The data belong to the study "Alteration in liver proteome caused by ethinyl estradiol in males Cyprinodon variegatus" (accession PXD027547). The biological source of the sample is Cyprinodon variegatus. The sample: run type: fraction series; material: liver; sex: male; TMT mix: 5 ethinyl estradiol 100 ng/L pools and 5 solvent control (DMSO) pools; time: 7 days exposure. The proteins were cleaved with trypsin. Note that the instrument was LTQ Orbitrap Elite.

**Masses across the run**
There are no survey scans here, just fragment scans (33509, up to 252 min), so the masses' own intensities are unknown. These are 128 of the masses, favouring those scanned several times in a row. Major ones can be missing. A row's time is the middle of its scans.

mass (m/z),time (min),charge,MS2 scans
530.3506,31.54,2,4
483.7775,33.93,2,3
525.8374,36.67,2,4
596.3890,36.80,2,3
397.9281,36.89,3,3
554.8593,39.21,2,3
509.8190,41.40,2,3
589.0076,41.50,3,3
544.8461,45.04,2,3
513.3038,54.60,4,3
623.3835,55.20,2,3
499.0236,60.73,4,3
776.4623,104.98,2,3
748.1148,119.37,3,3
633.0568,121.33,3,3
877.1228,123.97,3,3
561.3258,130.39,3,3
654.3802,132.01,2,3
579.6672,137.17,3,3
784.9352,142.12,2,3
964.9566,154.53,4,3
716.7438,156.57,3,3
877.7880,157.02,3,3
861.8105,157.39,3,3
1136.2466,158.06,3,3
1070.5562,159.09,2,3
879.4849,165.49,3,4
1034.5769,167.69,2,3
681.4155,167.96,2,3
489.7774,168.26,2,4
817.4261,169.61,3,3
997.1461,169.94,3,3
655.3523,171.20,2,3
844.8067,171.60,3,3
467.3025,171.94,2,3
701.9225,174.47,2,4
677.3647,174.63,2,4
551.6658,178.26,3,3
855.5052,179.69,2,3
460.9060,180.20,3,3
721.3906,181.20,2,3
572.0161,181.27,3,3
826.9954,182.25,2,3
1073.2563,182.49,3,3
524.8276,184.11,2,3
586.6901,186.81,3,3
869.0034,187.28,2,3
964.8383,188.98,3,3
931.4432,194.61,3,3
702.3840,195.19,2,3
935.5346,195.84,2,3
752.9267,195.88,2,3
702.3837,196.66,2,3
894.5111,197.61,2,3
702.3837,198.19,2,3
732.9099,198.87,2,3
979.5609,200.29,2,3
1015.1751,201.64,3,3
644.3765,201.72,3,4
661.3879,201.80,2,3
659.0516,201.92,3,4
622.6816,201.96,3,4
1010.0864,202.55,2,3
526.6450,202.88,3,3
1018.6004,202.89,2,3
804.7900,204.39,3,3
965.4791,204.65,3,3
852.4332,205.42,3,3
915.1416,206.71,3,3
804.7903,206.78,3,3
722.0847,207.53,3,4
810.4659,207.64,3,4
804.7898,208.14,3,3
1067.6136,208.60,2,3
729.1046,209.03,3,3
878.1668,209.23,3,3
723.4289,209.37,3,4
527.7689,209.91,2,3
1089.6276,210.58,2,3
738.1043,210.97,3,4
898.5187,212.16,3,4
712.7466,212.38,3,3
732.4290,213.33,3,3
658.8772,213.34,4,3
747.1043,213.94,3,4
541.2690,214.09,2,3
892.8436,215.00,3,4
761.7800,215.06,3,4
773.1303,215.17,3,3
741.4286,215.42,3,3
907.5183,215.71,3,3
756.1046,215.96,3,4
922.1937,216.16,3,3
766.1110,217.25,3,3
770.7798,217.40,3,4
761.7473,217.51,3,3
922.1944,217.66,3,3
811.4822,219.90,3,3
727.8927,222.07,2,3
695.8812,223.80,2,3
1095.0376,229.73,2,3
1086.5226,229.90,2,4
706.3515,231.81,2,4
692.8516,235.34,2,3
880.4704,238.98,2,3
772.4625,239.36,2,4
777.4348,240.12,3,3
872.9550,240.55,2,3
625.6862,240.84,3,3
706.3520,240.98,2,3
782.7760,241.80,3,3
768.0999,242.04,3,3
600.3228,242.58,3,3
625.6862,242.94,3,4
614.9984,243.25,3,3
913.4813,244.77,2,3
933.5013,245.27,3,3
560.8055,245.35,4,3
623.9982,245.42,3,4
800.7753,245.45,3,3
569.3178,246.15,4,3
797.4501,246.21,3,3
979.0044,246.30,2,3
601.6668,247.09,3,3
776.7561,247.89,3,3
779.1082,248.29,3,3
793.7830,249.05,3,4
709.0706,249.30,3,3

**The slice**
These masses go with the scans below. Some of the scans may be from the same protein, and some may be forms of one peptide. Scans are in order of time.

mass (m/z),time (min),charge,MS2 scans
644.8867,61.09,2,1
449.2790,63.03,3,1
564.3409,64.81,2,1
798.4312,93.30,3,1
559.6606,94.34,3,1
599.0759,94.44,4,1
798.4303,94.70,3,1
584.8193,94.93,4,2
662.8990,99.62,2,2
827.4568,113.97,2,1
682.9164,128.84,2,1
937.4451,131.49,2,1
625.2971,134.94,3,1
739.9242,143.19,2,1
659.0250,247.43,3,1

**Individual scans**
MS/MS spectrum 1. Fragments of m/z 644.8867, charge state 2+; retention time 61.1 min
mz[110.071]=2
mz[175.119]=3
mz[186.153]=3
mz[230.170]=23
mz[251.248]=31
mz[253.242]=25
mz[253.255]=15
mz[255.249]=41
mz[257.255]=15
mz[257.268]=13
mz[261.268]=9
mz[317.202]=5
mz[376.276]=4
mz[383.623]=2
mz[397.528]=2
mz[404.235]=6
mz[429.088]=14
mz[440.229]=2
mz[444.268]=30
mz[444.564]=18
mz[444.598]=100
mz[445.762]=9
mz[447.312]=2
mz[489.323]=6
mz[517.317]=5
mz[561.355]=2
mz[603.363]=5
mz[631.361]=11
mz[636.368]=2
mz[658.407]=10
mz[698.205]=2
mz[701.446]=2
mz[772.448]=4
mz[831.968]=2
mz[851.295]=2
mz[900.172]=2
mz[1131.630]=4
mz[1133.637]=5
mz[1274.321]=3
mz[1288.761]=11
Fragment assignments:
376.276: y1 +K[+229.1629]
447.312: y2 +A
561.355: y3 +N
658.407: y4 +P
772.448: y5 +N
317.202: b1 +[+229.1629]-S
404.235: b2 +S
517.317: b3 +L
631.361: b4 +N
489.323: a3
603.363: a4
636.368: precursor-NH3²⁺
1288.761: precursor
230.170: tag ion
Candidate: [+229.1629]-SSLNPNAK[+229.1629]
Assignment confidence: 0.90
From: Polyadenylate-binding protein-interacting protein 2 (A0A3Q2CG61)

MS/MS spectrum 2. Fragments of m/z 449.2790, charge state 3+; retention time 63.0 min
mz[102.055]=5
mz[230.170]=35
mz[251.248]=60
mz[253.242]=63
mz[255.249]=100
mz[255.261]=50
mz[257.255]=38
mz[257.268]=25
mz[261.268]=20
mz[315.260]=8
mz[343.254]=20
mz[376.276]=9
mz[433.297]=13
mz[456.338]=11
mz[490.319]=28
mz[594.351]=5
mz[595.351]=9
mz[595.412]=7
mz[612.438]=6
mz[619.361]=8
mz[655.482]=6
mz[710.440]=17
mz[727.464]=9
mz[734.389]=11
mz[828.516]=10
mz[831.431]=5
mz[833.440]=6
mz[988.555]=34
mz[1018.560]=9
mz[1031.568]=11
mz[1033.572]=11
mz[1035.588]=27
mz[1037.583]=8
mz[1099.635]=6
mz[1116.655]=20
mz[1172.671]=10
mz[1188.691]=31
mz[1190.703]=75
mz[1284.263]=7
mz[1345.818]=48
Fragment assignments:
376.276: y1 +K[+229.1629]
433.297: y2 +G
490.319: y3 +G
619.361: y4 +E
734.389: y5 +D
343.254: b1 +[+229.1629]-I
456.338: b2 +L
612.438: b3 +R
727.464: b4 +D
595.412: b3-NH3
710.440: b4-NH3
315.260: a1
1345.818: precursor
102.055: imm E
230.170: tag ion
Candidate: [+229.1629]-ILRDEGGK[+229.1629]
Assignment confidence: 0.99
From: ADP/ATP translocase (A0A3Q2E0P6)

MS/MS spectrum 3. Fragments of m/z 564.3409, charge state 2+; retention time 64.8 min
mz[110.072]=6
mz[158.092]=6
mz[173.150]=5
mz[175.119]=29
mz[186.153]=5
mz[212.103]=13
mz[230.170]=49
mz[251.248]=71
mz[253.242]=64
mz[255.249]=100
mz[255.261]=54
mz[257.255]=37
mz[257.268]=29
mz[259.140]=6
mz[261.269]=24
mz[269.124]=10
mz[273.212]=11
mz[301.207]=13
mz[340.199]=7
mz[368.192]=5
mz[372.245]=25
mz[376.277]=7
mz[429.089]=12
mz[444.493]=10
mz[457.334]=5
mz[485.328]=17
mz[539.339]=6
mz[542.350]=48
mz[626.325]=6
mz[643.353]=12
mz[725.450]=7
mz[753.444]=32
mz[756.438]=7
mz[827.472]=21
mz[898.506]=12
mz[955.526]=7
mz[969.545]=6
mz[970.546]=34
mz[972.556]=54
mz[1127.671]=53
Fragment assignments:
175.119: y1 +R
643.353: y6
756.438: y7 +L
827.472: y8 +A
301.207: b1 +[+229.1629]-A
372.245: b2 +A
485.328: b3 +L
542.350: b4 +G
753.444: b6 +PN
158.092: y1-NH3
259.140: y2-NH3
626.325: y6-NH3
273.212: a1
457.334: a3
725.450: a6
1127.671: precursor
269.124: GPN internal
368.192: GPNV internal
230.170: tag ion
Candidate: [+229.1629]-AALGPNVTR
Assignment confidence: 0.99
From: Zinc finger CCCH domain-containing protein 15 (A0A3Q2D5K0)

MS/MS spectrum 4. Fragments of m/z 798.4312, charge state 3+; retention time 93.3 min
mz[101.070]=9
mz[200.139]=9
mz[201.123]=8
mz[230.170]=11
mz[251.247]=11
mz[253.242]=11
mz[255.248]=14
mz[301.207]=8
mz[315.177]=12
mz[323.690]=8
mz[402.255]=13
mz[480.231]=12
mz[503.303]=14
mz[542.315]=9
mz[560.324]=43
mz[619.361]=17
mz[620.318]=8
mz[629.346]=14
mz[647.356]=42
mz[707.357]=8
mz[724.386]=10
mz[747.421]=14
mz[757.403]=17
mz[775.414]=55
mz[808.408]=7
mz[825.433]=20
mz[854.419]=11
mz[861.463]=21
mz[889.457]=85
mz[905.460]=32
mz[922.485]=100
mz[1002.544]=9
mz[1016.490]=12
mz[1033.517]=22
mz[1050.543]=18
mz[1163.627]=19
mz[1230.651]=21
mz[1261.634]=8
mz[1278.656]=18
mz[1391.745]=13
Fragment assignments:
724.386: y5
825.433: y6 +T
922.485: y7 +P
1050.543: y8 +Q
1163.627: y9 +I
1278.656: y10 +D
1391.745: y11 +L
301.207: b1 +[+229.1629]-A
402.255: b2 +T
503.303: b3 +T
560.324: b4 +G
647.356: b5 +S
775.414: b6 +Q
889.457: b7 +N
1002.544: b8 +I
1230.651: b10 +LD
480.231: y3-NH3
707.357: y5-NH3
808.408: y6-NH3
905.460: y7-NH3
1033.517: y8-NH3
1261.634: y10-NH3
542.315: b4-H2O
629.346: b5-H2O
757.403: b6-H2O
619.361: a5
747.421: a6
861.463: a7
620.318: PTNIH[+57.0215] internal
101.070: imm Q
230.170: tag ion
Candidate: [+229.1629]-ATTGSQNILDIQPTNIH[+57.0215]QR
Assignment confidence: 0.70
Other possibilities: other (0.30)
From: Fructose-1,6-bisphosphatase 1 (A0A3Q2C6C7), if the peptide is right

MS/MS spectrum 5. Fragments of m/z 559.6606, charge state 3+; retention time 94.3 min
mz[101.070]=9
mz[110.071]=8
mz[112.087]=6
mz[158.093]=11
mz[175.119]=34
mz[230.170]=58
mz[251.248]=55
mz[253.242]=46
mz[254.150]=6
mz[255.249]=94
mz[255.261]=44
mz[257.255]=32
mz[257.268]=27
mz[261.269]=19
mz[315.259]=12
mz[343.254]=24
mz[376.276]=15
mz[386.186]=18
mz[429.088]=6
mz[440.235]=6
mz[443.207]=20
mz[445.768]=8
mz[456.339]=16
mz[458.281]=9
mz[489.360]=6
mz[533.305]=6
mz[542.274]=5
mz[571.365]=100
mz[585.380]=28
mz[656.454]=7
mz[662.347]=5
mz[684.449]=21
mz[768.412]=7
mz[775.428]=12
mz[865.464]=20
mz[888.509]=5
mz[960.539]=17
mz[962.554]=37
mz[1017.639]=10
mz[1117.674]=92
Fragment assignments:
175.119: y1 +R
440.235: y3 +HQ
768.412: y6 +TNI
865.464: y7 +P
343.254: b1 +[+229.1629]-I
456.339: b2 +L
571.365: b3 +D
684.449: b4 +I
158.093: y1-NH3
315.259: a1
656.454: a4
101.070: imm Q
110.071: imm H
112.087: imm R-NH3
230.170: tag ion
Candidate: [+229.1629]-ILDIQPTNIHQR
Assignment confidence: 0.99
From: Fructose-1,6-bisphosphatase 1 (A0A3Q2C6C7)

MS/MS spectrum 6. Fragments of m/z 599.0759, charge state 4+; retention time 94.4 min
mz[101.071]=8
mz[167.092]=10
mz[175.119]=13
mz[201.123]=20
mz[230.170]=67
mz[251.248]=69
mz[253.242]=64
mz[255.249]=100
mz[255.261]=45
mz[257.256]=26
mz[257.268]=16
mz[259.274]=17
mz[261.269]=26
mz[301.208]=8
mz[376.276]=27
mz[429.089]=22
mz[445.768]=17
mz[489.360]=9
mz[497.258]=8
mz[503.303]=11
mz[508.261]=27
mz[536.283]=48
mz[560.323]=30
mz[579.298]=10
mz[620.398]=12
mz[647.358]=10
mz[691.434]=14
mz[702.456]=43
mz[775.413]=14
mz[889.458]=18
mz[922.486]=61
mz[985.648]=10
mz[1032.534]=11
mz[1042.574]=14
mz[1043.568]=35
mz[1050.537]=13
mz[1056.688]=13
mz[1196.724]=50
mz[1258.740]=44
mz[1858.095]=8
Fragment assignments:
175.119: y1 +R
497.258: y3 +H[+57.0215]Q
922.486: y7
1050.537: y8 +Q
301.208: b1 +[+229.1629]-A
503.303: b3 +TT
560.323: b4 +G
647.358: b5 +S
775.413: b6 +Q
889.458: b7 +N
1032.534: y8-H2O
101.071: imm Q
230.170: tag ion
Candidate: [+229.1629]-ATTGSQNILDIQPTNIH[+57.0215]QR
Assignment confidence: 0.75
Other possibilities: other (0.25)
From: Fructose-1,6-bisphosphatase 1 (A0A3Q2C6C7), if the peptide is right

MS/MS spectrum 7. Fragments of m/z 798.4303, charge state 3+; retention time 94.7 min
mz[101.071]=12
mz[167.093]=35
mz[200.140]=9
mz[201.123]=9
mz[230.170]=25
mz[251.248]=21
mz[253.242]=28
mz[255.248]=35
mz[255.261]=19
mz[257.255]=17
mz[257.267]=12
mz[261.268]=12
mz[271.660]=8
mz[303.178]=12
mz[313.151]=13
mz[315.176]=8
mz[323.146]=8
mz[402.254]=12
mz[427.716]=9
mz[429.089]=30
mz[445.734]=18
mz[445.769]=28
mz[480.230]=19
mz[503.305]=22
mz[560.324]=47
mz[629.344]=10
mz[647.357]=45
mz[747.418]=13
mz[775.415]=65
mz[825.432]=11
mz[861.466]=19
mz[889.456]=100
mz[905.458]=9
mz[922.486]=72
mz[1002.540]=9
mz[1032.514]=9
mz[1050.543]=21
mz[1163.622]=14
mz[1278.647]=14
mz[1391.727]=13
Fragment assignments:
303.178: y2 +QR
825.432: y6
922.486: y7 +P
1050.543: y8 +Q
1163.622: y9 +I
1278.647: y10 +D
1391.727: y11 +L
402.254: b2 +[+229.1629]-AT
503.305: b3 +T
560.324: b4 +G
647.357: b5 +S
775.415: b6 +Q
889.456: b7 +N
1002.540: b8 +I
480.230: y3-NH3
905.458: y7-NH3
629.344: b5-H2O
747.418: a6
861.466: a7
313.151: PTN internal
323.146: H[+57.0215]Q internal
101.071: imm Q
230.170: tag ion
Candidate: [+229.1629]-ATTGSQNILDIQPTNIH[+57.0215]QR
Assignment confidence: 0.75
Other possibilities: other (0.25)
From: Fructose-1,6-bisphosphatase 1 (A0A3Q2C6C7), if the peptide is right

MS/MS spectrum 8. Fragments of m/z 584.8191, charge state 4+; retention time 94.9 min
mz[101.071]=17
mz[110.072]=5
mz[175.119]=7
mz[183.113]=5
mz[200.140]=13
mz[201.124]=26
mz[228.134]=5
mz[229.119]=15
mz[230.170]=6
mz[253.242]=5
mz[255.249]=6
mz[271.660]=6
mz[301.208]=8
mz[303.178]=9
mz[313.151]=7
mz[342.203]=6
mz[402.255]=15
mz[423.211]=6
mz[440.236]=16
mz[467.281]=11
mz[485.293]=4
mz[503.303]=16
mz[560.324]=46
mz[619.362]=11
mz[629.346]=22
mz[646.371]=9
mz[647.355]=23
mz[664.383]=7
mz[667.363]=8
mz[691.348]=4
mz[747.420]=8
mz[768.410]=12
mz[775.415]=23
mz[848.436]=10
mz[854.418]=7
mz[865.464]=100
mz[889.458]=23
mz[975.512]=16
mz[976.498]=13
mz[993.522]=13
Relative to scan 5, the neutral mass is about 659.29 Da heavier. Shared peaks include that scan's y1, y3, y6 and y7.
Fragment assignments:
175.119: y1 +R
303.178: y2 +Q
440.236: y3 +H
667.363: y5 +NI
768.410: y6 +T
865.464: y7 +P
993.522: y8 +Q
301.208: b1 +[+229.1629]-A
402.255: b2 +T
503.303: b3 +T
560.324: b4 +G
647.355: b5 +S
775.415: b6 +Q
889.458: b7 +N
423.211: y3-NH3
848.436: y7-NH3
975.512: y8-H2O
976.498: y8-NH3
485.293: b3-H2O
629.346: b5-H2O
619.362: a5
747.420: a6
200.140: NI-CO internal
201.124: LD-CO internal
228.134: NI internal
229.119: LD internal
313.151: PTN internal
342.203: ILD internal
691.348: PTNIHQ internal
101.071: imm Q
110.072: imm H
230.170: tag ion
Candidate: [+229.1629]-ATTGSQNILDIQPTNIHQR
Assignment confidence: 0.99
From: Fructose-1,6-bisphosphatase 1 (A0A3Q2C6C7)

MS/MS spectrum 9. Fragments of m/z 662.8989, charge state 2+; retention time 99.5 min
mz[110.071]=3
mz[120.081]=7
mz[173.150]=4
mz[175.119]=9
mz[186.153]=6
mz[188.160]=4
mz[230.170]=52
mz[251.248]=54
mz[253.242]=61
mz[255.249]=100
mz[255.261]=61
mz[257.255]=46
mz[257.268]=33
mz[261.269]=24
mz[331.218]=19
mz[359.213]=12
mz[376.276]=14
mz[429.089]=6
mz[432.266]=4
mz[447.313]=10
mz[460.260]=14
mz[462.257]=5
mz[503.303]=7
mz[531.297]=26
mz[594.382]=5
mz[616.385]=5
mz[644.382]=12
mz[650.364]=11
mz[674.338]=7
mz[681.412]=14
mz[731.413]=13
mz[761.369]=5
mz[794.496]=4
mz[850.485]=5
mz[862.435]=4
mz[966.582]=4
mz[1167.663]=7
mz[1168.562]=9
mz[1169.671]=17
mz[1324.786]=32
Fragment assignments:
376.276: y1 +K[+229.1629]
447.313: y2 +A
594.382: y3 +F
681.412: y4 +S
794.496: y5 +I
966.582: y7 +TA
359.213: b1 +[+229.1629]-E
460.260: b2 +T
531.297: b3 +A
644.382: b4 +I
731.413: b5 +S
331.218: a1
432.266: a2
503.303: a3
616.385: a4
1324.786: precursor
120.081: imm F
230.170: tag ion
Candidate: [+229.1629]-ETAISFAK[+229.1629]
Assignment confidence: 0.99
From: ADP/ATP translocase (A0A3Q2E0P6)

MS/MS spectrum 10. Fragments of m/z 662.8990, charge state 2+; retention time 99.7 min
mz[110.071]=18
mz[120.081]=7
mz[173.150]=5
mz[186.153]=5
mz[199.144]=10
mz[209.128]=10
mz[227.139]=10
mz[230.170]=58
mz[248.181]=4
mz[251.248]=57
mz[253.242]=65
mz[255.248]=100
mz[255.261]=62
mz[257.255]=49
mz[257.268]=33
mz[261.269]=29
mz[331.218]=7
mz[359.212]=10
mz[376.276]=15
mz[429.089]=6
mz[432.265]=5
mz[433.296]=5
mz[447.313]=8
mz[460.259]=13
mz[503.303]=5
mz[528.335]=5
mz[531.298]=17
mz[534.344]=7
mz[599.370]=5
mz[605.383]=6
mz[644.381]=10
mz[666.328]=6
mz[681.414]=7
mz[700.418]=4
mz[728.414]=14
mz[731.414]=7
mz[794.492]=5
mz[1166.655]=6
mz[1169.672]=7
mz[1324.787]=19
Same precursor as scan 9 and at about the same time. Recurring here: that scan's b2, b3, b4, b5, y1, y2, y4 and y5.
Fragment assignments:
376.276: y1 +K[+229.1629]
447.313: y2 +A
681.414: y4 +SF
794.492: y5 +I
359.212: b1 +[+229.1629]-E
460.259: b2 +T
531.298: b3 +A
644.381: b4 +I
731.414: b5 +S
331.218: a1
432.265: a2
503.303: a3
1324.787: precursor
120.081: imm F
230.170: tag ion
Candidate: [+229.1629]-ETAISFAK[+229.1629]
Assignment confidence: 0.99
From: ADP/ATP translocase (A0A3Q2E0P6)

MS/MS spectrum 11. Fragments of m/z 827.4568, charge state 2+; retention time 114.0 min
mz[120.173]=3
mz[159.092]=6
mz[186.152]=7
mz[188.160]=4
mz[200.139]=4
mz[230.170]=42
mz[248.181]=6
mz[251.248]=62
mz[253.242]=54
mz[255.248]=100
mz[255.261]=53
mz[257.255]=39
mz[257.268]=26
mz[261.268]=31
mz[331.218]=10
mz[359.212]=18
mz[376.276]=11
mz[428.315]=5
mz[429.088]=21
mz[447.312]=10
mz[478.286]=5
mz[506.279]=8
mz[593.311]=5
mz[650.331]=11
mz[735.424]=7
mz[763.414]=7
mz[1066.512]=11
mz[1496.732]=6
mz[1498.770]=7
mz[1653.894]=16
Fragment assignments:
376.276: y1 +K[+229.1629]
447.312: y2 +A
359.212: b1 +[+229.1629]-E
506.279: b2 +F
593.311: b3 +S
650.331: b4 +G
763.414: b5 +L
331.218: a1
478.286: a2
735.424: a5
1653.894: precursor
230.170: tag ion
Candidate: [+229.1629]-EFSGLGNC[+57.0215]LAK[+229.1629]
Assignment confidence: 0.90
From: a variant or close relative of ADP/ATP translocase (A0A3Q2E0P6)

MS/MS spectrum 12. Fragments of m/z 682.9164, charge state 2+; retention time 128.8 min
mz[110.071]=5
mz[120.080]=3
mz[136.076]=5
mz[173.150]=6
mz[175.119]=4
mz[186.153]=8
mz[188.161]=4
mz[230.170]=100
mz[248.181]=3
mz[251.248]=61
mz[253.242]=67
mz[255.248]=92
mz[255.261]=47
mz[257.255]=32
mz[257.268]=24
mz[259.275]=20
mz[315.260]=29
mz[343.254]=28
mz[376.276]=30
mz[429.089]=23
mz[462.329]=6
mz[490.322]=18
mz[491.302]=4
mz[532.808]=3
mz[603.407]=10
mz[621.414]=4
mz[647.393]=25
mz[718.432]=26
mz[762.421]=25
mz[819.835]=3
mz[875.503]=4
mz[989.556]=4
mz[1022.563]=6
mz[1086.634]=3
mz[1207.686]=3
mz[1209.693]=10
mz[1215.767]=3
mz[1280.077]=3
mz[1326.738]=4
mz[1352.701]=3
Fragment assignments:
376.276: y1 +K[+229.1629]
491.302: y2 +D
647.393: y4 +GV
762.421: y5 +D
875.503: y6 +L
1022.563: y7 +F
343.254: b1 +[+229.1629]-I
490.322: b2 +F
603.407: b3 +L
718.432: b4 +D
989.556: b7 +GVD
315.260: a1
462.329: a2
120.080: imm F
230.170: tag ion
Candidate: [+229.1629]-IFLDGVDK[+229.1629]
Assignment confidence: 0.99
From: ADP/ATP translocase (A0A3Q2E0P6)

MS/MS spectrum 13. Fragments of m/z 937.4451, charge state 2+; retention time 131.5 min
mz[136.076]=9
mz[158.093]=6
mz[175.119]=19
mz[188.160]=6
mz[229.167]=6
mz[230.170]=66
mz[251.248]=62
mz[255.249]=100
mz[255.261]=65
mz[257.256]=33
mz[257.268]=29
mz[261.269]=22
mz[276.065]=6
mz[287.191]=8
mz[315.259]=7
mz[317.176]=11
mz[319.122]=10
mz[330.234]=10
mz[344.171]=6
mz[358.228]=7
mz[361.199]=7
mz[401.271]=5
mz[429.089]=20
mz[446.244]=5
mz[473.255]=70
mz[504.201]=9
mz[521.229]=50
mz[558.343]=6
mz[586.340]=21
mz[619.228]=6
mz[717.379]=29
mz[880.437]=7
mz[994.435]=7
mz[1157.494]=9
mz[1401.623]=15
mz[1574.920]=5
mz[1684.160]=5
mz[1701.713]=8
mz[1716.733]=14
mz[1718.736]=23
Fragment assignments:
175.119: y1 +R
361.199: y2 +W
521.229: y3 +C[+57.0215]
994.435: y8
1157.494: y9 +Y
1401.623: y11 +IM
287.191: b1 +[+229.1629]-G
358.228: b2 +A
473.255: b3 +D
586.340: b4 +I
717.379: b5 +M
880.437: b6 +Y
158.093: y1-NH3
344.171: y2-NH3
504.201: y3-NH3
619.228: y4-NH3
330.234: a2
558.343: a4
136.076: imm Y
230.170: tag ion
Candidate: [+229.1629]-GADIMYSGTIDC[+57.0215]WR
Assignment confidence: 0.55
Other possibilities: [+229.1629]-GADIMYSGTLDC[+57.0215]WR (0.40)
From: ADP/ATP translocase (A0A3Q2E0P6)

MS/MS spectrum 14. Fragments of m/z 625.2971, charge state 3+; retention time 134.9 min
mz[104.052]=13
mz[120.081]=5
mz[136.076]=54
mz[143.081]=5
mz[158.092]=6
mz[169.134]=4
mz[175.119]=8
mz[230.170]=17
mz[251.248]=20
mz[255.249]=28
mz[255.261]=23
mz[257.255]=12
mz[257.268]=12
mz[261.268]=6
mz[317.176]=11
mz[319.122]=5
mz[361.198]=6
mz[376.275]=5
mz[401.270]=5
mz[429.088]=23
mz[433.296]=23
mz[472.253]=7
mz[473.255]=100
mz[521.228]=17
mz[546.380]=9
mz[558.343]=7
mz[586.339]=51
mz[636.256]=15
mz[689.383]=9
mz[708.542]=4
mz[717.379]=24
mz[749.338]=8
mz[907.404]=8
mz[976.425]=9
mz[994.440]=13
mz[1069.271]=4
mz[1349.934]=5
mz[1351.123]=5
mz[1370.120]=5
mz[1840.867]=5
Fragment assignments:
175.119: y1 +R
361.198: y2 +W
521.228: y3 +C[+57.0215]
636.256: y4 +D
749.338: y5 +I
907.404: y7 +GT
994.440: y8 +S
473.255: b3 +[+229.1629]-GAD
586.339: b4 +I
717.379: b5 +M
158.092: y1-NH3
976.425: y8-H2O
558.343: a4
689.383: a5
104.052: imm M
136.076: imm Y
230.170: tag ion
Candidate: [+229.1629]-GADIMYSGTIDC[+57.0215]WR
Assignment confidence: 0.55
Other possibilities: [+229.1629]-GADIMYSGTLDC[+57.0215]WR (0.40)
From: ADP/ATP translocase (A0A3Q2E0P6)

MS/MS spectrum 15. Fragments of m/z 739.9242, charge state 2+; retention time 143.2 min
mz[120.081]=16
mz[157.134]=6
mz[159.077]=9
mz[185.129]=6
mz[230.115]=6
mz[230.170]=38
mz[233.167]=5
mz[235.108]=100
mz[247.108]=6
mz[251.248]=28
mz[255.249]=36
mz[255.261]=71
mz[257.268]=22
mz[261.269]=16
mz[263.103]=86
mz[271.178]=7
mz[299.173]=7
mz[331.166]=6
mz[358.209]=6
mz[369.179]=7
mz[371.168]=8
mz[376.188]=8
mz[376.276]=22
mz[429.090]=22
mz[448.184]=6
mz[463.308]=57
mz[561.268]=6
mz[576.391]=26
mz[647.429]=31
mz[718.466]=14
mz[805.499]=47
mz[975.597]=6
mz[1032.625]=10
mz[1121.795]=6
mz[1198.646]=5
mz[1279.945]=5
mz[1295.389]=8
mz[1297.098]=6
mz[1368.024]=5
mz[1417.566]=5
Fragment assignments:
376.276: y1 +K[+229.1629]
463.308: y2 +S
576.391: y3 +I
647.429: y4 +A
718.466: y5 +A
805.499: y6 +S
975.597: y8 +GI
1032.625: y9 +G
263.103: b2 +DF
376.188: b3 +L
561.268: b6 +AGG
235.108: a2
157.134: LA-CO internal
159.077: SA internal
185.129: LA internal
230.115: SAA internal
299.173: LAGG internal
120.081: imm F
230.170: tag ion
Candidate: DFLAGGISAAISK[+229.1629]
Assignment confidence: 0.99
From: ADP/ATP translocase (A0A3Q2E0P6)

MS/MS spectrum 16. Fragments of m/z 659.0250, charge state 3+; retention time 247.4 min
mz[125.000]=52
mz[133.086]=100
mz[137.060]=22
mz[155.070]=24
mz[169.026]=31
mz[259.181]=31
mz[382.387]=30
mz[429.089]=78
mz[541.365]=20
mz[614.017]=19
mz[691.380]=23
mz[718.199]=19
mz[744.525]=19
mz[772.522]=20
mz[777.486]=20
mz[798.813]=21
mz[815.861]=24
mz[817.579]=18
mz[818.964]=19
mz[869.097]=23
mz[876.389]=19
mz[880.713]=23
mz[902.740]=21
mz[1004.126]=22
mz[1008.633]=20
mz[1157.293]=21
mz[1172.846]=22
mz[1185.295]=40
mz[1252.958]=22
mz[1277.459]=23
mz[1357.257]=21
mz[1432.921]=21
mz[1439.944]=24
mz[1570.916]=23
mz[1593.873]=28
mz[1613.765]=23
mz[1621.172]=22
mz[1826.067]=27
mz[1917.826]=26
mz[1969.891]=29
Fragment assignments: no assignments
Candidate: none found

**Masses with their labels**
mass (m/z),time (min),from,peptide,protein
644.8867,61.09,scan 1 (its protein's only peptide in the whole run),[+229.1629]-SSLNPNAK[+229.1629],Polyadenylate-binding protein-interacting protein 2 (A0A3Q2CG61) (rests on one peptide)
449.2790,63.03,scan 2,[+229.1629]-ILRDEGGK[+229.1629],ADP/ATP translocase (A0A3Q2E0P6)
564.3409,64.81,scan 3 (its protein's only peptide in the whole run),[+229.1629]-AALGPNVTR,Zinc finger CCCH domain-containing protein 15 (A0A3Q2D5K0) (rests on one peptide)
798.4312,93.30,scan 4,[+229.1629]-ATTGSQNILDIQPTNIH[+57.0215]QR (uncertain),"Fructose-1,6-bisphosphatase 1 (A0A3Q2C6C7), if the peptide is right"
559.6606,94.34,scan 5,[+229.1629]-ILDIQPTNIHQR,"Fructose-1,6-bisphosphatase 1 (A0A3Q2C6C7)"
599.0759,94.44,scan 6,[+229.1629]-ATTGSQNILDIQPTNIH[+57.0215]QR (uncertain),"Fructose-1,6-bisphosphatase 1 (A0A3Q2C6C7), if the peptide is right"
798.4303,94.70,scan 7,[+229.1629]-ATTGSQNILDIQPTNIH[+57.0215]QR (uncertain),"Fructose-1,6-bisphosphatase 1 (A0A3Q2C6C7), if the peptide is right"
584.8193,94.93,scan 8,[+229.1629]-ATTGSQNILDIQPTNIHQR,"Fructose-1,6-bisphosphatase 1 (A0A3Q2C6C7)"
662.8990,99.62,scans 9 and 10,[+229.1629]-ETAISFAK[+229.1629],ADP/ATP translocase (A0A3Q2E0P6)
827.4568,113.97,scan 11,[+229.1629]-EFSGLGNC[+57.0215]LAK[+229.1629],a variant or close relative of ADP/ATP translocase (A0A3Q2E0P6)
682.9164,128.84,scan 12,[+229.1629]-IFLDGVDK[+229.1629],ADP/ATP translocase (A0A3Q2E0P6)
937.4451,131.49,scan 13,[+229.1629]-GADIMYSGTIDC[+57.0215]WR (I or L uncertain),ADP/ATP translocase (A0A3Q2E0P6)
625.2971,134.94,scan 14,[+229.1629]-GADIMYSGTIDC[+57.0215]WR (I or L uncertain),ADP/ATP translocase (A0A3Q2E0P6)
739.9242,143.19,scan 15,DFLAGGISAAISK[+229.1629],ADP/ATP translocase (A0A3Q2E0P6)
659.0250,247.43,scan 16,unknown,-

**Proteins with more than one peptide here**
- Scans 2, 9, 10, 11, 12, 13, 14 and 15: 6 peptides of ADP/ATP translocase (A0A3Q2E0P6) or of its close relatives.
- Scans 5 and 8: 2 peptides of Fructose-1,6-bisphosphatase 1 (A0A3Q2C6C7). These scans cover residues 319-337 of its 360 residues. Scans 4, 6 and 7 may belong here too.